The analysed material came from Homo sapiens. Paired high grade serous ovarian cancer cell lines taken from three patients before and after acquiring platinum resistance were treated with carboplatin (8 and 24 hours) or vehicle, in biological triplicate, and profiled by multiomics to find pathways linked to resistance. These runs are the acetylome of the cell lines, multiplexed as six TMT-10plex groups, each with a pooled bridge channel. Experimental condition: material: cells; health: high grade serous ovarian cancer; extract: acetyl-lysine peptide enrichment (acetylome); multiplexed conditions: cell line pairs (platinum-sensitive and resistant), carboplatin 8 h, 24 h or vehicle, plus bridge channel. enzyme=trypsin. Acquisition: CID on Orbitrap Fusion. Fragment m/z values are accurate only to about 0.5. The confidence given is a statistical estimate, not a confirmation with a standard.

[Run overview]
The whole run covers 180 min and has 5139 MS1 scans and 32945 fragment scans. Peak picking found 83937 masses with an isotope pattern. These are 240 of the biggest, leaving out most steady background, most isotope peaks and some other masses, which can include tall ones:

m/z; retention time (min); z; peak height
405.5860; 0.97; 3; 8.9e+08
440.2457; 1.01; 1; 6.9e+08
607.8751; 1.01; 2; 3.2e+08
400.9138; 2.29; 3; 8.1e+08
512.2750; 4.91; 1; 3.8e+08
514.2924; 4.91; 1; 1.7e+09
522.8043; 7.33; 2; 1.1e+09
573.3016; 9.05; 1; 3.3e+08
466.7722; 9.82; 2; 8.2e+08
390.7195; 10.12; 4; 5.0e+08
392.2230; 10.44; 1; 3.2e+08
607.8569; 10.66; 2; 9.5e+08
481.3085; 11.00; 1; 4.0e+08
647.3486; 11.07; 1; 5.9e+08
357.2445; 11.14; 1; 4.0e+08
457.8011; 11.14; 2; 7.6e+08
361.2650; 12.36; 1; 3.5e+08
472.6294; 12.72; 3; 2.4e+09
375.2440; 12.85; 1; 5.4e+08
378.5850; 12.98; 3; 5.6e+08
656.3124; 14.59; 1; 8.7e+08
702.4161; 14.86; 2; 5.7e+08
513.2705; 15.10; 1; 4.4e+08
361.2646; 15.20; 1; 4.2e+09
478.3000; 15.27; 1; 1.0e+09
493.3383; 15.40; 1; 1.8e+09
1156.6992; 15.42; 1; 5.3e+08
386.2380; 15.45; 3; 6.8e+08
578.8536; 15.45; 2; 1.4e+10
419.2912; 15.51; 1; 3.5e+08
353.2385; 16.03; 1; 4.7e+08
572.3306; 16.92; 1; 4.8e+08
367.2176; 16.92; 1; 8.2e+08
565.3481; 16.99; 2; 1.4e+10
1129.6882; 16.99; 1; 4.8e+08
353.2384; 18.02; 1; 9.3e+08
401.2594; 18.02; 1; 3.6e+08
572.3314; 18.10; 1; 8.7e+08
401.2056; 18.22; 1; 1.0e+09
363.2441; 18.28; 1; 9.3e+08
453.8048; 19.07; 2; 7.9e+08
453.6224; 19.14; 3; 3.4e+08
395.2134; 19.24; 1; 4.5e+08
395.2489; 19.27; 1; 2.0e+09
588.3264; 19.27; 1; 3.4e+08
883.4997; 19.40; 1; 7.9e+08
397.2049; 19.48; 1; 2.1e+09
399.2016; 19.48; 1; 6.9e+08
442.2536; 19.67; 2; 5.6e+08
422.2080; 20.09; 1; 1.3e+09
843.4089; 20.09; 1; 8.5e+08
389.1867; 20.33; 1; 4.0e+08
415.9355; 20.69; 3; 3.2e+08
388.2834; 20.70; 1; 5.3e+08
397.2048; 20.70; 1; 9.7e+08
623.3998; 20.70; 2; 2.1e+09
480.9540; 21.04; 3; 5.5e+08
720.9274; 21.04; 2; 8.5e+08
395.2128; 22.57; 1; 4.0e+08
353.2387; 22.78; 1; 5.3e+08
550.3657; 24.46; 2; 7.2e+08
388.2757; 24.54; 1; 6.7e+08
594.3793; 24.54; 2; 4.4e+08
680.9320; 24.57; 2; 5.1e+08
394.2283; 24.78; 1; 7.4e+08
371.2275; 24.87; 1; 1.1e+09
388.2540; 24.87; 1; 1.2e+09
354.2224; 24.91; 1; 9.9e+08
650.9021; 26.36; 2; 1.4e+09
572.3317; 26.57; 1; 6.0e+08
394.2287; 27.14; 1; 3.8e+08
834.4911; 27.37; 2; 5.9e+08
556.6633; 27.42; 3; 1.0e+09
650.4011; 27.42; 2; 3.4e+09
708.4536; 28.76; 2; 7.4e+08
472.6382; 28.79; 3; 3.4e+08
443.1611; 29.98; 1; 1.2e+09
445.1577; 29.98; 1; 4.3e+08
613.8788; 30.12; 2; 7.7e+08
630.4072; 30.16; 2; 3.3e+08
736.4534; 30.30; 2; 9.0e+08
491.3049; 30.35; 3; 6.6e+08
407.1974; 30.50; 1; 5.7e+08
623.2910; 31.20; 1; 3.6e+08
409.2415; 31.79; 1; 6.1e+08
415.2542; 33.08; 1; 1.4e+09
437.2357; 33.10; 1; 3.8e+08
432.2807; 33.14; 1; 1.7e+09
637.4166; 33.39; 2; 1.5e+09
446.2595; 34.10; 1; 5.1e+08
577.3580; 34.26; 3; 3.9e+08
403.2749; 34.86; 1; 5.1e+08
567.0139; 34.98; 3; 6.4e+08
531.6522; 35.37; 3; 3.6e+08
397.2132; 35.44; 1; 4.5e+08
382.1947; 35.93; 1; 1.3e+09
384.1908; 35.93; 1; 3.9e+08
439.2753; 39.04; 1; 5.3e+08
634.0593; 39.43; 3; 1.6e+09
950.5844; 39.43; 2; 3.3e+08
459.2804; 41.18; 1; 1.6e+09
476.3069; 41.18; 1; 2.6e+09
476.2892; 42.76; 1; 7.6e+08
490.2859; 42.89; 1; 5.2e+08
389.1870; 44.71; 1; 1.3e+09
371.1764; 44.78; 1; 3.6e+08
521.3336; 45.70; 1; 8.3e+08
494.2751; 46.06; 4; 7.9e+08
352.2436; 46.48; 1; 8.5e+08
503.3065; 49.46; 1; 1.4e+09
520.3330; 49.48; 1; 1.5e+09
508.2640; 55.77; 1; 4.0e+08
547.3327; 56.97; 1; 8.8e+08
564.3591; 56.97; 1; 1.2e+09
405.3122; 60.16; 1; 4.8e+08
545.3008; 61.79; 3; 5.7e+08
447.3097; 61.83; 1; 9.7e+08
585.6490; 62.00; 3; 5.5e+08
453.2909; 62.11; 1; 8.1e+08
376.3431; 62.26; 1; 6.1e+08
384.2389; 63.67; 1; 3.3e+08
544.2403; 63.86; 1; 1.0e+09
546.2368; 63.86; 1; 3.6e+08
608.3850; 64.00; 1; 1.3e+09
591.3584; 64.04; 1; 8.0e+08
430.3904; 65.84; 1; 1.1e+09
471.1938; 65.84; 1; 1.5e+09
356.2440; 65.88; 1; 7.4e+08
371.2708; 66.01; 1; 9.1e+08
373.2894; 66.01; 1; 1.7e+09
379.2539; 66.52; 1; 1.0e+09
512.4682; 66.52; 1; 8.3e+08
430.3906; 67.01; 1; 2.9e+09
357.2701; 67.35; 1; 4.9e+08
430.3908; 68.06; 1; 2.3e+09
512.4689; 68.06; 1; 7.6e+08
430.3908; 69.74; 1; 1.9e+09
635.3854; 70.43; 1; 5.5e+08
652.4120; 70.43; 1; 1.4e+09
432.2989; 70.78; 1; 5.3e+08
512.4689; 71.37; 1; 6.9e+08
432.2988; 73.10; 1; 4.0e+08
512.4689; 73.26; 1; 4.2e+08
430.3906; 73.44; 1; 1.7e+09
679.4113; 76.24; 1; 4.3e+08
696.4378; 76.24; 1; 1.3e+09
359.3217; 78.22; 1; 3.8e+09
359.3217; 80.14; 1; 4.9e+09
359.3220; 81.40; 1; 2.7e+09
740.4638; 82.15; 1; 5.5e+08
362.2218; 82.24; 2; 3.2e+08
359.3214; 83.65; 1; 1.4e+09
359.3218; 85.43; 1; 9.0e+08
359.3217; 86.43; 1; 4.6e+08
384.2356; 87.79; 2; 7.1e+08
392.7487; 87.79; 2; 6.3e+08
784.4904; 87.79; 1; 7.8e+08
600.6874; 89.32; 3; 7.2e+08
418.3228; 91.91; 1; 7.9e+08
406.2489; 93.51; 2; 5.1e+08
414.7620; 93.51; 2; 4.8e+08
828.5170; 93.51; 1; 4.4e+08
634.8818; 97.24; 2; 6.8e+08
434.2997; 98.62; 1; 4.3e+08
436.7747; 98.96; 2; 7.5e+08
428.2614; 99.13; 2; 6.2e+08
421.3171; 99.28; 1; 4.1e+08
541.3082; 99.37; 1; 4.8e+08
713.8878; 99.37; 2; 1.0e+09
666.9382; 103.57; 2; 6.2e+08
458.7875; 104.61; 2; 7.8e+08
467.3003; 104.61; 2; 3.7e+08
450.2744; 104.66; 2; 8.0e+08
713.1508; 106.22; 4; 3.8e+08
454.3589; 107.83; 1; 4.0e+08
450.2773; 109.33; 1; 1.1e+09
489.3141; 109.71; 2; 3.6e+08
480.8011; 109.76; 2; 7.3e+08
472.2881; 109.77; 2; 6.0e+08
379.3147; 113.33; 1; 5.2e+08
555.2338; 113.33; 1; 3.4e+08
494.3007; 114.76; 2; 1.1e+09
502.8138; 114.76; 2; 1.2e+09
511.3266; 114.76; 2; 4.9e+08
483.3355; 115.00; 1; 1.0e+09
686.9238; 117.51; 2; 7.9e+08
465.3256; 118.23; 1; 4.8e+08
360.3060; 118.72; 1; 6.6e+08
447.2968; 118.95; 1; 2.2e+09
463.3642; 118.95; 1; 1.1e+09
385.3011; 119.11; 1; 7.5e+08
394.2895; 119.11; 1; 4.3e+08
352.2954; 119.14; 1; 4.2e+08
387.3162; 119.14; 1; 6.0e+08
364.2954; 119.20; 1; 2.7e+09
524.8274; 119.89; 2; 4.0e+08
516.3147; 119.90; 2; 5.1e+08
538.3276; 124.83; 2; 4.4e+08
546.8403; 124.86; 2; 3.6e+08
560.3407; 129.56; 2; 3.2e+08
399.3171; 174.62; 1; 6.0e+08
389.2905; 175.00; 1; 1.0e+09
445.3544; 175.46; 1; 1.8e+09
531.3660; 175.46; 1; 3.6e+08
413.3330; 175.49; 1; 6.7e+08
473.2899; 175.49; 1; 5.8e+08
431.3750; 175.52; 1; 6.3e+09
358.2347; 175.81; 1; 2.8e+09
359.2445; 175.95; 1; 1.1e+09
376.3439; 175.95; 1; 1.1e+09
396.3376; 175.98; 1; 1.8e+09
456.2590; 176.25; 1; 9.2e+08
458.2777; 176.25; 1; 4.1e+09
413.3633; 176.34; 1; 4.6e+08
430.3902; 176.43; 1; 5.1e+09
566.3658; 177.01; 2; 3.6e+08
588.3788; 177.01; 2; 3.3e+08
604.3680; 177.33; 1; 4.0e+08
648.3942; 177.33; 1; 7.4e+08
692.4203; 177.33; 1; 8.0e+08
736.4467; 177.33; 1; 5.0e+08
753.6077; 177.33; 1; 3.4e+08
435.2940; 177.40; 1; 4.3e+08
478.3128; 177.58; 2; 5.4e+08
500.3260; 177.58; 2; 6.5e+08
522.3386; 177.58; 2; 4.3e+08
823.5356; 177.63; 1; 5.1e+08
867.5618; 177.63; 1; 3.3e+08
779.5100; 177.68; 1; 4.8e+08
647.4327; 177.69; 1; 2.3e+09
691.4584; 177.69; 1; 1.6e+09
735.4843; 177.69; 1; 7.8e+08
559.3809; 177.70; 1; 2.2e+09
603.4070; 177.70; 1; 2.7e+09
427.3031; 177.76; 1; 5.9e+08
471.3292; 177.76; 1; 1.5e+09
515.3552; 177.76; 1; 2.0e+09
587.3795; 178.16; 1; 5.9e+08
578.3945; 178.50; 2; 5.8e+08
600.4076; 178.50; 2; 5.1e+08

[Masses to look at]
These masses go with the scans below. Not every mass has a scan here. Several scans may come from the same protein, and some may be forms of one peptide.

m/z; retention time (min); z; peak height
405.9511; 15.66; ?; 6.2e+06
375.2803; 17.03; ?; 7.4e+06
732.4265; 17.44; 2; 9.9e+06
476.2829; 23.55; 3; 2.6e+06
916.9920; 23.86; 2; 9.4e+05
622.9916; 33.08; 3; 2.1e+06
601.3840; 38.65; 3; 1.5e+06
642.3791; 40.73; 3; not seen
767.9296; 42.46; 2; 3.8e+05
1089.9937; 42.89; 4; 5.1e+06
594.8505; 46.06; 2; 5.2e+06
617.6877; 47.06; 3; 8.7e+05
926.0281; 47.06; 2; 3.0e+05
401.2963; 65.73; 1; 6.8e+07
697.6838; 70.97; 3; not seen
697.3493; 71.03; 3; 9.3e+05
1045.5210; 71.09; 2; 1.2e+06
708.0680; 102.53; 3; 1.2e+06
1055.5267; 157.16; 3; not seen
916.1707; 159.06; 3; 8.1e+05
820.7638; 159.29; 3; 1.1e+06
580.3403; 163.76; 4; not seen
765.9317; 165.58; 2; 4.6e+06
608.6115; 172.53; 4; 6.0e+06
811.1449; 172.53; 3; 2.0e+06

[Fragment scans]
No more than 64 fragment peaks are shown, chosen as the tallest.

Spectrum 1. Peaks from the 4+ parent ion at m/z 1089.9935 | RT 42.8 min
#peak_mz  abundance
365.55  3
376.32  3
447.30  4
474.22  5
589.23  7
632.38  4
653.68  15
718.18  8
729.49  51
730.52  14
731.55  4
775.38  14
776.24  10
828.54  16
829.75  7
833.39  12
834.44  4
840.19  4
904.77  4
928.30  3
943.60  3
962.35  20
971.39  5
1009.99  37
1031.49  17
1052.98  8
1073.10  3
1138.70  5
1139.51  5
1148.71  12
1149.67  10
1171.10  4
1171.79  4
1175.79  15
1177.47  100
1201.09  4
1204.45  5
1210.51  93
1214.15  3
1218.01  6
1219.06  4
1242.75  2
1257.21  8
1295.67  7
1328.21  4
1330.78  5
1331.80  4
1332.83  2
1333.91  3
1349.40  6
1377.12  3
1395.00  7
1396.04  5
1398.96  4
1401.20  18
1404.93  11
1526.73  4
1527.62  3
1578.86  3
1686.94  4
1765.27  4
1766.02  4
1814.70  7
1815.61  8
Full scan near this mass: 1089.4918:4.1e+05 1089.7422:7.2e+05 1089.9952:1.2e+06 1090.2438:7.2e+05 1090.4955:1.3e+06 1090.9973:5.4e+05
Fragment annotation: [(376.32, "y1"), (447.30, "y2"), (474.22, "b2"), (589.23, "b3"), (632.38, "y4"), (653.68, "b7²⁺"), (718.18, "b8²⁺ or b4"), (729.49, "y5"), (730.52, "y5+i"), (775.38, "b9²⁺"), (828.54, "y6"), (833.39, "b5"), (834.44, "b5+i"), (943.60, "y7"), (962.35, "b12²⁺"), (1031.49, "y14²⁺"), (1139.51, "b15-H2O²⁺"), (1148.71, "b15²⁺")]
ID: (tmt)-EDDEDK(tmt)DEDEEDEEDK(tmt)EEDEEEDVPGQAK(tmt) isolated at M+1, uncertain

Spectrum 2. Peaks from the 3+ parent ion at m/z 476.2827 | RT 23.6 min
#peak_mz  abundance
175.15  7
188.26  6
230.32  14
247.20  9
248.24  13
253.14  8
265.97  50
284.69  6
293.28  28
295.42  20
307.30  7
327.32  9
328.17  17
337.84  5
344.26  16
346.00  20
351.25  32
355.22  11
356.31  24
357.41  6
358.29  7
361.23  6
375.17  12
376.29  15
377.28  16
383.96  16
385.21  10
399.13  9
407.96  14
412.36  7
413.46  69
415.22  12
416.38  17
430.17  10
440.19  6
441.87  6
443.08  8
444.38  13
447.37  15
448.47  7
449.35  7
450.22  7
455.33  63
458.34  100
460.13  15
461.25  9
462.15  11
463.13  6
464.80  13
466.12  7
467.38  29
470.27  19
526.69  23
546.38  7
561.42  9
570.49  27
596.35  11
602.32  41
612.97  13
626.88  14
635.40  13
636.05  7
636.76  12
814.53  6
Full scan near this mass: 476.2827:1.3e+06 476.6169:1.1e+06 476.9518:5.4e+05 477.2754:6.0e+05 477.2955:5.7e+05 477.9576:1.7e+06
Fragment annotation: [(175.15, "y1"), (188.26, "y3²⁺"), (307.30, "b3²⁺"), (375.17, "y3"), (407.96, "y7²⁺"), (413.46, "b5²⁺"), (441.87, "b6²⁺"), (464.80, "y8²⁺"), (526.69, "b7²⁺"), (561.42, "b8-H2O²⁺"), (570.49, "b8²⁺"), (596.35, "b3-NH3"), (602.32, "y5"), (626.88, "b9²⁺"), (814.53, "y7")]
ID: (tmt)-RLNPDGK(ac)SIR, secure

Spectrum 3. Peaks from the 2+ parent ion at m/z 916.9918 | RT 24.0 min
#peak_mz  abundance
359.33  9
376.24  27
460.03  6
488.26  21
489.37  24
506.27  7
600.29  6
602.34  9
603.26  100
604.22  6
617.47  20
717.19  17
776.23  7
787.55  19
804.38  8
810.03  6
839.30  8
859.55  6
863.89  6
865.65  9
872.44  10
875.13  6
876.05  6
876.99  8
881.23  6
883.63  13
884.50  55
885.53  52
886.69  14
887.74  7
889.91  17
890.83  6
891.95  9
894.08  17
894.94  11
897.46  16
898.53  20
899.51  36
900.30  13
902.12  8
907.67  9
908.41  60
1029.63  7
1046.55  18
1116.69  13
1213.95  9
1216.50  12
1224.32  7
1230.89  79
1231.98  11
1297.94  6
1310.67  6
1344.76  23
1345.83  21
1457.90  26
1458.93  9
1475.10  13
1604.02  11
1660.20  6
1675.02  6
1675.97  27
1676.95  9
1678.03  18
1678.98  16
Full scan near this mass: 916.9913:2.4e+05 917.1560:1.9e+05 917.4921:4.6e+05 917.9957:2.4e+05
Fragment annotation: [(359.33, "b1"), (376.24, "y1"), (488.26, "b2"), (489.37, "y2"), (603.26, "b3"), (604.22, "b3+i"), (617.47, "y3"), (717.19, "b4"), (787.55, "y4"), (804.38, "b5"), (898.53, "y5-NH3"), (908.41, "p-H2O²⁺"), (1029.63, "y6"), (1046.55, "b7"), (1116.69, "y7"), (1216.50, "b8"), (1230.89, "y8"), (1231.98, "y8+i"), (1344.76, "b9"), (1457.90, "b10 or y10-NH3")]
ID: (tmt)-EEDNSNQK(ac)QLK(tmt), secure

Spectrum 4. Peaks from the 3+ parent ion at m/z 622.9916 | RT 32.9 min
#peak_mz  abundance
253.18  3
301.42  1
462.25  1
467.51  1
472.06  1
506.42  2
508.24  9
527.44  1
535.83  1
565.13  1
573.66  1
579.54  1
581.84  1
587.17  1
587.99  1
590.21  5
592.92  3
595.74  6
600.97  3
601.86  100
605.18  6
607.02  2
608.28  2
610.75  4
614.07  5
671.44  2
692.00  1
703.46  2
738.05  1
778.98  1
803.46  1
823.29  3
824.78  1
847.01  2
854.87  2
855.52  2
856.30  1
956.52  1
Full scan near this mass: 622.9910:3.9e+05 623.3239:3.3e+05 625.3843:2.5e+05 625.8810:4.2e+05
Fragment annotation: none
ID: (tmt)-VYTM(ox)GPPREELSSR, probable

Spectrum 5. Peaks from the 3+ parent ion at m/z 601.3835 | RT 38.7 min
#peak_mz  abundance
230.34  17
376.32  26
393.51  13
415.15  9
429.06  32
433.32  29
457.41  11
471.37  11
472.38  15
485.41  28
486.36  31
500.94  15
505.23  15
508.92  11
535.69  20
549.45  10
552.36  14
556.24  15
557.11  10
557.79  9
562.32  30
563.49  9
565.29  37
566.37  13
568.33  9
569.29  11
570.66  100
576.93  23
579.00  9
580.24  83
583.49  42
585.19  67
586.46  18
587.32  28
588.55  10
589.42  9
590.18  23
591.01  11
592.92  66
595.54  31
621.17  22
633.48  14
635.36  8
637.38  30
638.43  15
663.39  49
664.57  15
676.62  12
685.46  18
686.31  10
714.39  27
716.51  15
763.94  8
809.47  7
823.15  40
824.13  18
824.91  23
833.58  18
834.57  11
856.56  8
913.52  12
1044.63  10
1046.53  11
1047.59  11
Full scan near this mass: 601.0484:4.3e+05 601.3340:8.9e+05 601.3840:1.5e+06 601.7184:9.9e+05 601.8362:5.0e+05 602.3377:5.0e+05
Fragment annotation: [(376.32, "y1"), (393.51, "b3²⁺"), (429.06, "b4²⁺"), (433.32, "y2"), (485.41, "b5²⁺"), (562.32, "y3"), (563.49, "y3+i"), (570.66, "b6²⁺"), (595.54, "p-H2O³⁺"), (621.17, "b7²⁺"), (663.39, "y4"), (664.57, "y4+i"), (676.62, "b8-H2O²⁺"), (685.46, "b8²⁺"), (833.58, "y5"), (834.57, "y5+i"), (856.56, "b4")]
ID: (tmt)-K(tmt)PTAIK(ac)TEGK(tmt), secure

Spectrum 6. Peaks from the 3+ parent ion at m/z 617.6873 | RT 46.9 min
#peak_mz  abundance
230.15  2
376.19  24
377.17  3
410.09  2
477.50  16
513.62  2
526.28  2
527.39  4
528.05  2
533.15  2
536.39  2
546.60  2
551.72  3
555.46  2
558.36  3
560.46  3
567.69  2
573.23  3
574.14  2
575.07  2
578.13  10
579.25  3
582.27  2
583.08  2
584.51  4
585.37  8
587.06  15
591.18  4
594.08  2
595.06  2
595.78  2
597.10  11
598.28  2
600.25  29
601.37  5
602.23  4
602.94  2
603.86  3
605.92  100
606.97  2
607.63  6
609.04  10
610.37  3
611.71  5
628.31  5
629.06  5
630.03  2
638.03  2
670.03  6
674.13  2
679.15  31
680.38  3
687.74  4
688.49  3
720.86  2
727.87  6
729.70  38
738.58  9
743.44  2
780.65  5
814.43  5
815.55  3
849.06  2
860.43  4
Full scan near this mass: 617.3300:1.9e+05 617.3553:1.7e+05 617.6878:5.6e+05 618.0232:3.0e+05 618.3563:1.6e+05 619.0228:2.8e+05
Fragment annotation: [(376.19, "y1"), (377.17, "y1+i"), (477.50, "y2"), (578.13, "y3 or b9-H2O²⁺"), (587.06, "b9²⁺"), (679.15, "y4 or b11-H2O²⁺"), (729.70, "b12-H2O²⁺ or b12-NH3²⁺"), (738.58, "b12²⁺"), (814.43, "b6"), (815.55, "b6+i")]
ID: (tmt)-TSDPLASK(ac)TTTTK(tmt), secure

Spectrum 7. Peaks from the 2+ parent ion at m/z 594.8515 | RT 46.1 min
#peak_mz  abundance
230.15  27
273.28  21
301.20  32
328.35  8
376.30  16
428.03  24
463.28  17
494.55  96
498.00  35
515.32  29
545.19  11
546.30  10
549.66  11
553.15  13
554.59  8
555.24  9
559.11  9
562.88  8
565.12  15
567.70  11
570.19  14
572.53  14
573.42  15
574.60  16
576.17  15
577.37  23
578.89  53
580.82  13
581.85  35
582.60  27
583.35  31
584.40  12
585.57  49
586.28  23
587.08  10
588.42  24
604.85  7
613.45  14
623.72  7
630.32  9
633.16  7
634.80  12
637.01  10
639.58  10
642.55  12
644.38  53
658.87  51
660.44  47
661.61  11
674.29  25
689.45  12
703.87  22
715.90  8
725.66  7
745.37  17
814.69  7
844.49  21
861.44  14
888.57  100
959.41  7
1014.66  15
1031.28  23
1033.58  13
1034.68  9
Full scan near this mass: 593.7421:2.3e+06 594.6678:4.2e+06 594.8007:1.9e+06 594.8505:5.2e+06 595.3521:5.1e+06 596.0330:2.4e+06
Fragment annotation: [(273.28, "a1"), (301.20, "b1"), (515.32, "y4"), (545.19, "b3"), (585.57, "p-H2O²⁺"), (644.38, "y5"), (674.29, "b4"), (745.37, "b5"), (844.49, "b6"), (888.57, "y7"), (1014.66, "b7")]
ID: (tmt)-APFEAVK(ac)R, secure

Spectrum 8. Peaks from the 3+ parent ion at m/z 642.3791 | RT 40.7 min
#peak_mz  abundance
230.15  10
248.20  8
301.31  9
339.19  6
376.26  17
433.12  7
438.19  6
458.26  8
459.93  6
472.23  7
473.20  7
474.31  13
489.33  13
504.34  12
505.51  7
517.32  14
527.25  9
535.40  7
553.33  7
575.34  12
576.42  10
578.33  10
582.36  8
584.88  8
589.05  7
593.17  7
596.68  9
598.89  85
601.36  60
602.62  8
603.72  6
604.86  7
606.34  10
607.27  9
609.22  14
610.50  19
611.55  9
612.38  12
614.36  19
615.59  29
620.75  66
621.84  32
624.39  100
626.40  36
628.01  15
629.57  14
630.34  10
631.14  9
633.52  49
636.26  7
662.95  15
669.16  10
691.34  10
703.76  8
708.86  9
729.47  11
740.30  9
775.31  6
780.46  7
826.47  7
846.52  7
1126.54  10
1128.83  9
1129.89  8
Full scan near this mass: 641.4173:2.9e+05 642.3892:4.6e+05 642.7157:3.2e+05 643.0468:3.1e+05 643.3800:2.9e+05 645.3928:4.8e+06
Fragment annotation: [(301.31, "y4²⁺"), (376.26, "y1"), (433.12, "y2"), (504.34, "y3"), (598.89, "b10²⁺"), (601.36, "y4"), (662.95, "b11²⁺"), (729.47, "y5"), (740.30, "b6"), (775.31, "b14²⁺")]
ID: (tmt)-TAGPIASAQK(ac)QPAGK(tmt), secure

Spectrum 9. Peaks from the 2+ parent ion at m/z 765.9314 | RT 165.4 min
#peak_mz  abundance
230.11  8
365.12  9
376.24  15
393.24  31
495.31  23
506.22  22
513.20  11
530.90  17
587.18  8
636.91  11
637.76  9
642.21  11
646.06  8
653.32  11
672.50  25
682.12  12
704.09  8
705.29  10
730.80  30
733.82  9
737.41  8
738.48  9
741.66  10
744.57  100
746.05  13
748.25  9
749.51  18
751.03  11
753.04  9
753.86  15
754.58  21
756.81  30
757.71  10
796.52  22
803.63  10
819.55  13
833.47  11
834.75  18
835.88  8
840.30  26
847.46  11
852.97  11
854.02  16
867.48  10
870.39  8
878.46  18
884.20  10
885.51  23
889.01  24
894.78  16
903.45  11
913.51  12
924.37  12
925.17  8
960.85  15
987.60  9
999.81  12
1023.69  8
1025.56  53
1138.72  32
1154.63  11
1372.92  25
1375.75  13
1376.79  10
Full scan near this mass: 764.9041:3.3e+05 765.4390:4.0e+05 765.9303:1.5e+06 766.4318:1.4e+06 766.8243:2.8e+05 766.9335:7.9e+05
Fragment annotation: [(393.24, "b1"), (506.22, "b2"), (653.32, "b3"), (754.58, "b4"), (756.81, "p-H2O²⁺"), (867.48, "b5-H2O"), (878.46, "y8"), (885.51, "b5"), (1025.56, "y9"), (1138.72, "y10"), (1154.63, "b8-H2O")]
ID: (tmt)-YIFTMLSSLAR, secure

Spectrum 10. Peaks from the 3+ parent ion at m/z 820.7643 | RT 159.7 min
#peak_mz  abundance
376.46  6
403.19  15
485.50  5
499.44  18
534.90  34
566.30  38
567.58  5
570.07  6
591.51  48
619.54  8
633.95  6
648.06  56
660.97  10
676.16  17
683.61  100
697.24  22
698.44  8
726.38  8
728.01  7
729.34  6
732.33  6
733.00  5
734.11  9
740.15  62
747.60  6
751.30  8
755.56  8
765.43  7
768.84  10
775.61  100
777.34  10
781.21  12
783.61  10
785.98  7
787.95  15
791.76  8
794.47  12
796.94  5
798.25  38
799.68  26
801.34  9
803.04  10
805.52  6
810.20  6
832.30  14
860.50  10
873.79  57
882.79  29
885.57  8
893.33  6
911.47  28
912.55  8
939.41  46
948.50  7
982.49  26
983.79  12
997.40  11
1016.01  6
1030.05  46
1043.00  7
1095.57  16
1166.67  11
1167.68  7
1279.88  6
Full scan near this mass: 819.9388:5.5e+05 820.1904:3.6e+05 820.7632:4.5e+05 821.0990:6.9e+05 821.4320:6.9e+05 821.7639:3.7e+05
Fragment annotation: [(403.19, "y3"), (499.44, "b6²⁺"), (534.90, "b7²⁺"), (566.30, "y4"), (591.51, "b8²⁺"), (648.06, "b9²⁺"), (683.61, "b10²⁺"), (697.24, "y5"), (698.44, "y5+i"), (729.34, "b4"), (732.33, "y13²⁺"), (740.15, "b11²⁺"), (775.61, "b12²⁺"), (798.25, "y6"), (801.34, "y14²⁺"), (832.30, "b13²⁺"), (860.50, "b5"), (882.79, "b14²⁺"), (911.47, "y7"), (912.55, "y7+i"), (948.50, "b15²⁺"), (982.49, "y8"), (997.40, "b6"), (1043.00, "y18-H2O²⁺"), (1095.57, "y9"), (1166.67, "y10"), (1167.68, "y10+i")]
ID: (tmt)-QNEQMHALLAIALTMYPMR, secure

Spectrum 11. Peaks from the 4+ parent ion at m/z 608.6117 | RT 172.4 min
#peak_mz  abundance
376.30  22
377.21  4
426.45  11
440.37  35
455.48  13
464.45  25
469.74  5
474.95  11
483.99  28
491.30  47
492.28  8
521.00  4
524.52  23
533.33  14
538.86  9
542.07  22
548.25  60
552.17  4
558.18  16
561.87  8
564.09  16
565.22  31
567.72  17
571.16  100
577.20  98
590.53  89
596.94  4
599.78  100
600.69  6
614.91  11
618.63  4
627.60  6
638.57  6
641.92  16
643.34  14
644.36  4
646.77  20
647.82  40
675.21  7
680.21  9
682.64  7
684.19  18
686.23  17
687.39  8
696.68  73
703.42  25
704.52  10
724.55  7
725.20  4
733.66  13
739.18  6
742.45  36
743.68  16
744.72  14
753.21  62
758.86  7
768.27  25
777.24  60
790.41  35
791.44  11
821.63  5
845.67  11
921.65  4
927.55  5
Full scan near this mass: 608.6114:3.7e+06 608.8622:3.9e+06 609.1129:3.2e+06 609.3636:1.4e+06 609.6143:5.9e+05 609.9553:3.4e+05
Fragment annotation: [(376.30, "y1"), (377.21, "y1+i"), (440.37, "b5²⁺"), (464.45, "y6²⁺"), (491.30, "y2"), (492.28, "y2+i"), (521.00, "y7²⁺"), (533.33, "b7²⁺"), (548.25, "b12³⁺"), (577.20, "b13³⁺"), (627.60, "y9²⁺"), (643.34, "b3"), (644.36, "b3+i"), (647.82, "b15³⁺"), (684.19, "y10²⁺"), (696.68, "b10²⁺"), (703.42, "y4"), (704.52, "y4+i"), (733.66, "y11²⁺"), (742.45, "b4"), (753.21, "b11²⁺"), (777.24, "y12²⁺"), (790.41, "y5"), (791.44, "y5+i"), (821.63, "b12²⁺"), (845.67, "y13²⁺"), (921.65, "b14²⁺"), (927.55, "y6")]
ID: (tmt)-IWNVHSVLNVLHSLVDK(tmt), secure

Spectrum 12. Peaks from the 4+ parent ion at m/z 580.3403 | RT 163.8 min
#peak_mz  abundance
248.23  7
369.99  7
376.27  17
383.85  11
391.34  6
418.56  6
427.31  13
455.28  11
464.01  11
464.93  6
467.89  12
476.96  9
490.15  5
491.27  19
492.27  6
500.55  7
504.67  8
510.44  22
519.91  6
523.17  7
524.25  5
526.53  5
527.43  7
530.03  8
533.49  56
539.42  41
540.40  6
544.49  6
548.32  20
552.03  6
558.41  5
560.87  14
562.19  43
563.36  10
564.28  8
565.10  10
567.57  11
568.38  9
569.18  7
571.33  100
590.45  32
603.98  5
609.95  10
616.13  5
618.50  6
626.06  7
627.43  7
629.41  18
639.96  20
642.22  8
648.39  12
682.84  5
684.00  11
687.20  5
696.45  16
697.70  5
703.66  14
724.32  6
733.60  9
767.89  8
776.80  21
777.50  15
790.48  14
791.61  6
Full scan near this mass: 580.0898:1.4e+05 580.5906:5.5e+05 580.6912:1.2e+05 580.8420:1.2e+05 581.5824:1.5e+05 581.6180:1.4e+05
Against scan 11, this peptide measures about 113.09 Da lighter. Shared peaks include scan 11's y1, y2, y5, y9²⁺, y10²⁺ and y11²⁺. Moved by the same mass, divided by the ion's charge: scan 11's b4 to 629.41 (b3 here), b5²⁺ to 383.85 (b4²⁺ here), b7²⁺ to 476.96 (b6²⁺ here), b10²⁺ to 639.96 (b9²⁺ here), b11²⁺ to 696.45 (b10²⁺ here).
Fragment annotation: [(376.27, "y1"), (383.85, "b4²⁺"), (427.31, "b5²⁺"), (476.96, "b6²⁺"), (491.27, "y2"), (492.27, "y2+i"), (533.49, "b7²⁺"), (539.42, "b12³⁺"), (590.45, "y3 or b8²⁺"), (627.43, "y9²⁺"), (629.41, "b3"), (639.96, "b9²⁺"), (684.00, "y10²⁺"), (696.45, "b10²⁺"), (733.60, "y11²⁺"), (790.48, "y5"), (791.61, "y5+i")]
ID: (tmt)-WNVHSVLNVLHSLVDK(tmt), secure

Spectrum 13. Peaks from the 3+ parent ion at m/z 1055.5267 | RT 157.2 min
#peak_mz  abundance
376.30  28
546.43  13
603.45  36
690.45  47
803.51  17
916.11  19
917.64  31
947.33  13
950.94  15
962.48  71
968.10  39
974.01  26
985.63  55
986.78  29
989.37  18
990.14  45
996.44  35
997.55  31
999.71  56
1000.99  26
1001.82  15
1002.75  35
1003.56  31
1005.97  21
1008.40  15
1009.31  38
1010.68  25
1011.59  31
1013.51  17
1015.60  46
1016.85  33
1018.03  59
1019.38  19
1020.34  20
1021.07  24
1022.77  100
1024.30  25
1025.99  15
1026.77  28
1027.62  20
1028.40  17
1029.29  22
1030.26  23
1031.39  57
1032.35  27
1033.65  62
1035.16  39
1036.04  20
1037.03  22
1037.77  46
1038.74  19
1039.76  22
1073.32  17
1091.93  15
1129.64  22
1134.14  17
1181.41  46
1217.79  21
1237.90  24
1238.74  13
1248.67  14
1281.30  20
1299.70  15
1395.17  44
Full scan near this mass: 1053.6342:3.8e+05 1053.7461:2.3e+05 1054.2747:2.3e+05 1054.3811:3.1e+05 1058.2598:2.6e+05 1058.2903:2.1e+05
Fragment annotation: [(376.30, "y1"), (546.43, "y2"), (603.45, "y3"), (690.45, "y4"), (803.51, "y5 or b12²⁺"), (917.64, "b14²⁺ or b6"), (974.01, "b15²⁺"), (1002.75, "b16²⁺"), (1031.39, "y7"), (1181.41, "b19²⁺"), (1217.79, "y9"), (1237.90, "b20²⁺"), (1248.67, "b9"), (1281.30, "b21²⁺")]
ID: (tmt)-AADEDWDSELEDDLLGEDLLSGK(ac)K(tmt) isolated at M+1, secure

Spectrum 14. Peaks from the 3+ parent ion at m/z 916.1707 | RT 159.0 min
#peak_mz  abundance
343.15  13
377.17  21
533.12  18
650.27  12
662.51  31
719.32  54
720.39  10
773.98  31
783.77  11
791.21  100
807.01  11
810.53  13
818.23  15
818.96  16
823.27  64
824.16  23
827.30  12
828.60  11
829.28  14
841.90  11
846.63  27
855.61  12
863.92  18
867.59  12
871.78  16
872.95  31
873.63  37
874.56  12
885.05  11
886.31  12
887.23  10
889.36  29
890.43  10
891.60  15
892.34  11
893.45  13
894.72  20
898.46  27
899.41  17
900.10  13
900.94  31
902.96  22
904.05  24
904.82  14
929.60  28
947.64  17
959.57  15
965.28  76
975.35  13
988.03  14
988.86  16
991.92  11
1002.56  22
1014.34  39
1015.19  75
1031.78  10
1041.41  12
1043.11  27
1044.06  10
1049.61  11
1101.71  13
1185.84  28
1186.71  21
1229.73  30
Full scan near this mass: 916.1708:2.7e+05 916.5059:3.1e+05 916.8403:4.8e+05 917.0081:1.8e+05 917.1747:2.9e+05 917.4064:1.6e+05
Fragment annotation: [(377.17, "y3"), (662.51, "y6"), (719.32, "y7"), (720.39, "y7+i"), (773.98, "b14²⁺"), (823.27, "y17²⁺ or b15²⁺"), (828.60, "b6-H2O"), (846.63, "b6"), (872.95, "b16²⁺"), (889.36, "y9"), (890.43, "y9+i"), (900.94, "y19²⁺"), (929.60, "b7-H2O or b17²⁺"), (947.64, "b7"), (965.28, "b18²⁺"), (1002.56, "y10"), (1014.34, "b19²⁺"), (1043.11, "b20²⁺"), (1101.71, "b9"), (1185.84, "b23²⁺")]
ID: (tmt)-LPPLPVTPGMEGAGVVIAVGEGVSDR, probable

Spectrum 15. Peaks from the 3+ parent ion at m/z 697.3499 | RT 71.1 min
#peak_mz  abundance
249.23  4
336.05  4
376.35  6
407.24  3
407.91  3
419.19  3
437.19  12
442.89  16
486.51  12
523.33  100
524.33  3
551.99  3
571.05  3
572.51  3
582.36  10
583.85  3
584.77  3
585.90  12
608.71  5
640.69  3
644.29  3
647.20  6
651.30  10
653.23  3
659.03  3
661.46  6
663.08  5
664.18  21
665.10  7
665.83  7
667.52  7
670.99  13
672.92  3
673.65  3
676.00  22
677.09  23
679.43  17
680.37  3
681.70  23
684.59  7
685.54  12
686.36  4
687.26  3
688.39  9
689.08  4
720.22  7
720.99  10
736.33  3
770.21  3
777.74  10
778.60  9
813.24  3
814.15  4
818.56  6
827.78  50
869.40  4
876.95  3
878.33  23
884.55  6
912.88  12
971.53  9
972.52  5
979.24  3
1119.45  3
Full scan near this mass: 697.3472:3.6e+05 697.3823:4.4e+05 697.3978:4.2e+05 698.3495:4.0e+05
Fragment annotation: [(249.23, "y2"), (336.05, "y3"), (419.19, "y4-H2O"), (437.19, "y4"), (442.89, "b6²⁺"), (486.51, "b7²⁺"), (651.30, "y6"), (664.18, "b10²⁺"), (667.52, "b4-H2O"), (685.54, "b4"), (686.36, "b4+i"), (777.74, "b12²⁺"), (827.78, "b13²⁺"), (878.33, "b14²⁺"), (884.55, "b6"), (912.88, "b15-H2O²⁺ or b15-NH3²⁺"), (971.53, "b7"), (972.52, "b7+i"), (979.24, "b16²⁺"), (1119.45, "y10")]
ID: (tmt)-IATK(ac)QASPEEIDVTSDD, secure

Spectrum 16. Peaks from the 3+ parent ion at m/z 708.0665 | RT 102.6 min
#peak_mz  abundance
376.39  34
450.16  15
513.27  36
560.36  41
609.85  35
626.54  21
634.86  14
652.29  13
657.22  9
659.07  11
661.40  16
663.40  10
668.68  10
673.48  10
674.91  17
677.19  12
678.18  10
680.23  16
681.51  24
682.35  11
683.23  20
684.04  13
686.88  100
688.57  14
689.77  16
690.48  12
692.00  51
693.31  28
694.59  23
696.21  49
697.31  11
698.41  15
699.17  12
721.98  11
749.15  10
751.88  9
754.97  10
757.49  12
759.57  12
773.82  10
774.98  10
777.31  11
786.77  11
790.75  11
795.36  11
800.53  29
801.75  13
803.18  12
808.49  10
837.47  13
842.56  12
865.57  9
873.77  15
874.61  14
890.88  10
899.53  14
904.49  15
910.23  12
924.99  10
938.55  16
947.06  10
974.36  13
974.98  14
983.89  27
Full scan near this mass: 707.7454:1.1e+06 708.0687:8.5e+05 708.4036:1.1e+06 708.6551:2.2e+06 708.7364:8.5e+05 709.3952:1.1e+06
Fragment annotation: [(376.39, "y1"), (513.27, "y2"), (560.36, "b9²⁺"), (609.85, "b10²⁺"), (626.54, "y3"), (749.15, "b12²⁺"), (757.49, "y4"), (800.53, "b6"), (899.53, "b7"), (904.49, "y5")]
ID: (tmt)-QASGNIVYGVFMLHK(tmt), secure

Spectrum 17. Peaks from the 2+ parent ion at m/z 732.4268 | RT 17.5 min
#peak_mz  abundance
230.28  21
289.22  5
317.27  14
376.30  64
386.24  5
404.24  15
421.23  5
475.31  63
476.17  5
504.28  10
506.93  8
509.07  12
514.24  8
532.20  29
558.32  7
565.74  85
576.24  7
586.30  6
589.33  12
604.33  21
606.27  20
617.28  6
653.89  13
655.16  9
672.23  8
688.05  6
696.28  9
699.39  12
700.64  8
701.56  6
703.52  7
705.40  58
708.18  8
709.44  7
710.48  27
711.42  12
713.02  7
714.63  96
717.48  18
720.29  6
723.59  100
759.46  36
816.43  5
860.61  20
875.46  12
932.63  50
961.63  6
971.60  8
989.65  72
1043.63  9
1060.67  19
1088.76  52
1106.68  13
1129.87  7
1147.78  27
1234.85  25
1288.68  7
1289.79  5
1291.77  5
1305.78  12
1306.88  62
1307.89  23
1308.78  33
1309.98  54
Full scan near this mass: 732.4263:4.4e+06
Fragment annotation: [(289.22, "a1"), (317.27, "b1"), (376.30, "y1 or a2"), (386.24, "b2-H2O"), (404.24, "b2"), (475.31, "y2"), (476.17, "y2+i"), (504.28, "a3"), (514.24, "b3-H2O"), (532.20, "b3"), (586.30, "y3-H2O"), (589.33, "b4"), (604.33, "y3"), (705.40, "y4"), (723.59, "p-H2O²⁺"), (759.46, "b5"), (860.61, "b6"), (875.46, "y5"), (932.63, "y6"), (961.63, "a7"), (971.60, "b7-H2O"), (989.65, "b7"), (1043.63, "y7-NH3"), (1060.67, "y7"), (1088.76, "b8"), (1129.87, "y8-H2O"), (1147.78, "y8")]
ID: (tmt)-SSQGK(ac)TEVK(tmt), secure

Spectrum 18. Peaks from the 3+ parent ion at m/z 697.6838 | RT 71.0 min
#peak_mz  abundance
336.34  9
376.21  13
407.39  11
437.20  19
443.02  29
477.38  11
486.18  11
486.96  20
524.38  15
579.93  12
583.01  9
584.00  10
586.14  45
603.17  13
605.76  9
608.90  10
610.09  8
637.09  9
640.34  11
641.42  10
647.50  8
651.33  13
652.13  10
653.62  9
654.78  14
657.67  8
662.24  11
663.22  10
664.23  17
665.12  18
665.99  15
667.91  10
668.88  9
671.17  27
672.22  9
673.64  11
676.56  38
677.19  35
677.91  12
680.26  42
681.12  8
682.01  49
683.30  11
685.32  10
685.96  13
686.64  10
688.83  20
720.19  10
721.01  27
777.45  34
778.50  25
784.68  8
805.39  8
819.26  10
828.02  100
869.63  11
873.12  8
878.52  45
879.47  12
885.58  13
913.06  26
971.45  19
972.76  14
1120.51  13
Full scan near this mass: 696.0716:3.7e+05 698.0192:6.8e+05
Relative to scan 15, the neutral mass is about 1.00 Da heavier. Recurring here: that scan's b4, b7²⁺, b13²⁺, b14²⁺, y3, y4 and y6.
Fragment annotation: [(336.34, "y3"), (437.20, "y4"), (486.96, "b7²⁺"), (651.33, "y6"), (657.67, "a4"), (685.32, "b4"), (721.01, "b11²⁺"), (828.02, "b13²⁺"), (878.52, "b14²⁺"), (885.58, "b6"), (972.76, "b7")]
ID: (tmt)-IATK(ac)Q(deam)ASPEEIDVTSDD, favoured; or (tmt)-IATK(ac)QASPEEIDVTSDD isolated at M+1, outside chance
Deamidation and a 13C precursor both add about 1 Da.

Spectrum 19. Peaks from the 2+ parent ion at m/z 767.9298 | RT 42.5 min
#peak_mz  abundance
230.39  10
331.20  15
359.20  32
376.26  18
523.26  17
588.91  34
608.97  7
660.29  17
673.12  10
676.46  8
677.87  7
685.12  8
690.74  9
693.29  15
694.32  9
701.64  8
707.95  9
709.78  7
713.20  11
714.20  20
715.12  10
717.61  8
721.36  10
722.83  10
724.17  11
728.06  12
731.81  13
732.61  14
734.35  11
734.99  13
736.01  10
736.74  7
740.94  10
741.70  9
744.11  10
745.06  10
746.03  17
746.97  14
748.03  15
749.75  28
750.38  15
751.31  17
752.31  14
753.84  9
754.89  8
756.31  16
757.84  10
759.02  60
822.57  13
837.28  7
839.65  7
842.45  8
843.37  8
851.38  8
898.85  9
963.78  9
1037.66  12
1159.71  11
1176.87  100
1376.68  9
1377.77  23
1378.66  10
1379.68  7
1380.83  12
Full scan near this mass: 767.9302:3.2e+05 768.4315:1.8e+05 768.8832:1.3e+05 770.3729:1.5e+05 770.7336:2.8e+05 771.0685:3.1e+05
Fragment annotation: [(331.20, "a1"), (359.20, "b1"), (376.26, "y1"), (523.26, "y2"), (588.91, "y8²⁺"), (676.46, "y3-NH3"), (693.29, "y3"), (713.20, "b5"), (759.02, "p-H2O²⁺"), (822.57, "y4"), (842.45, "b6"), (1159.71, "b8"), (1176.87, "y8")]
ID: (tmt)-EPGAEEK(ac)FK(tmt), secure

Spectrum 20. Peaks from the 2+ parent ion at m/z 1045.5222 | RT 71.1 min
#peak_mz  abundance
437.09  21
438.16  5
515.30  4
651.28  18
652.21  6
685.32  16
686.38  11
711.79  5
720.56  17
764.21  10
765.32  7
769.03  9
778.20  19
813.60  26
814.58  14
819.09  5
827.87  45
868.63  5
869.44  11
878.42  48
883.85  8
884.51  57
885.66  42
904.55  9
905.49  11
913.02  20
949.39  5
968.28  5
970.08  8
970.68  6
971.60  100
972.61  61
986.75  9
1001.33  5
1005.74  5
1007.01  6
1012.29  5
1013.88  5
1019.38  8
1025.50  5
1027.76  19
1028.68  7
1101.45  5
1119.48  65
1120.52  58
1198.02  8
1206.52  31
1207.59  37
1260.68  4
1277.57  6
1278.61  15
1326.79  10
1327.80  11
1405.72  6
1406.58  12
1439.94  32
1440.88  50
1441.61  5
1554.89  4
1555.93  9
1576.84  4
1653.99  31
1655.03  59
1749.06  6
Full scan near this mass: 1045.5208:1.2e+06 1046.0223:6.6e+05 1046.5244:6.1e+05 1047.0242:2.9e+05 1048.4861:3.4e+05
Same neutral mass as scan 15, in a different charge state and at about the same time. Shared peaks include scan 15's b4, b6, b7, b12²⁺, b13²⁺, y4, y6 and y10.
Fragment annotation: [(437.09, "y4"), (438.16, "y4+i"), (515.30, "b3"), (651.28, "y6"), (652.21, "y6+i"), (685.32, "b4"), (720.56, "b11²⁺"), (764.21, "y7"), (778.20, "b12²⁺"), (813.60, "b5"), (814.58, "b5+i"), (827.87, "b13²⁺"), (884.51, "b6"), (971.60, "b7"), (972.61, "b7+i"), (1101.45, "y10-H2O"), (1119.48, "y10"), (1120.52, "y10+i"), (1206.52, "y11"), (1277.57, "y12"), (1326.79, "b10"), (1405.72, "y13"), (1439.94, "b11"), (1554.89, "b12"), (1653.99, "b13")]
ID: (tmt)-IATK(ac)QASPEEIDVTSDD, secure

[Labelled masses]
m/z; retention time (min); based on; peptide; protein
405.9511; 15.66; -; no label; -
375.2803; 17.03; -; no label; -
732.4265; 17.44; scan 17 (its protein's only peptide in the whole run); (tmt)-SSQGK(ac)TEVK(tmt); RBM33 (rests on one peptide)
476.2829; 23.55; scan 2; (tmt)-RLNPDGK(ac)SIR; DNAJB1
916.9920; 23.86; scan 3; (tmt)-EEDNSNQK(ac)QLK(tmt); QSER1
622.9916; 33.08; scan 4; (tmt)-VYTM(ox)GPPREELSSR; -
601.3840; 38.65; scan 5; (tmt)-K(tmt)PTAIK(ac)TEGK(tmt); MAP4
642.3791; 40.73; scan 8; (tmt)-TAGPIASAQK(ac)QPAGK(tmt); MAP4
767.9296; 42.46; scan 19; (tmt)-EPGAEEK(ac)FK(tmt); DNAJB1
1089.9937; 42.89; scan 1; (tmt)-EDDEDK(tmt)DEDEEDEEDK(tmt)EEDEEEDVPGQAK(tmt) isolated at M+1 (uncertain); CALR, if the peptide is right
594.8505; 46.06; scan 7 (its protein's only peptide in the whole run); (tmt)-APFEAVK(ac)R; KDM3B (rests on one peptide)
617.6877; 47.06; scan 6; (tmt)-TSDPLASK(ac)TTTTK(tmt); QSER1
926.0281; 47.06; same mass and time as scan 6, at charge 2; (tmt)-TSDPLASK(ac)TTTTK(tmt); QSER1
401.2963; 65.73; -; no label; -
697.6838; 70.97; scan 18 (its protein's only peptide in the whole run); (tmt)-IATK(ac)Q(deam)ASPEEIDVTSDD (uncertain); EMX2 (rests on one peptide)
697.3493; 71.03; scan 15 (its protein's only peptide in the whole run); (tmt)-IATK(ac)QASPEEIDVTSDD; EMX2 (rests on one peptide)
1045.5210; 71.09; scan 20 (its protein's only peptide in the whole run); (tmt)-IATK(ac)QASPEEIDVTSDD; EMX2 (rests on one peptide)
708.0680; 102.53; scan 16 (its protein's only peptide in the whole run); (tmt)-QASGNIVYGVFMLHK(tmt); IFI16 (rests on one peptide)
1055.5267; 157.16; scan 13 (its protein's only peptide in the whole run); (tmt)-AADEDWDSELEDDLLGEDLLSGK(ac)K(tmt) isolated at M+1; RBM33 (rests on one peptide)
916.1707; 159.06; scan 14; (tmt)-LPPLPVTPGMEGAGVVIAVGEGVSDR; VAT1
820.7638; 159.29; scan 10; (tmt)-QNEQMHALLAIALTMYPMR; EIF3L
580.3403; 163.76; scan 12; (tmt)-WNVHSVLNVLHSLVDK(tmt); EIF3L
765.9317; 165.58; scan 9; (tmt)-YIFTMLSSLAR; TOP2A
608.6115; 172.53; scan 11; (tmt)-IWNVHSVLNVLHSLVDK(tmt); EIF3L
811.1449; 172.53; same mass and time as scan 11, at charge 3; (tmt)-IWNVHSVLNVLHSLVDK(tmt); EIF3L

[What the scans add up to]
- Scans 2 and 19: 2 peptides of DnaJ homolog subfamily B member 1 (DNAJB1, P25685). These scans cover residues 38-46 and 189-198 of its 340 residues.
- Scans 3 and 6: 2 peptides of Glutamine and serine-rich protein 1 (QSER1, Q2KHR3). These scans cover residues 1084-1094 and 1467-1479 of its 1735 residues.
- Scans 5 and 8: 2 peptides of Microtubule-associated protein 4 (MAP4, P27816). These scans cover residues 833-842 and 977-991 of its 1152 residues.
- Scans 10, 11 and 12: 3 peptides of Eukaryotic translation initiation factor 3 subunit L (EIF3L, Q9Y262). These scans cover residues 221-237 and 363-381 of its 564 residues.
- Scans 13 and 17: 2 peptides of RNA-binding protein 33 (RBM33, Q96EV2). These scans cover residues 34-57 and 752-760 of its 1170 residues.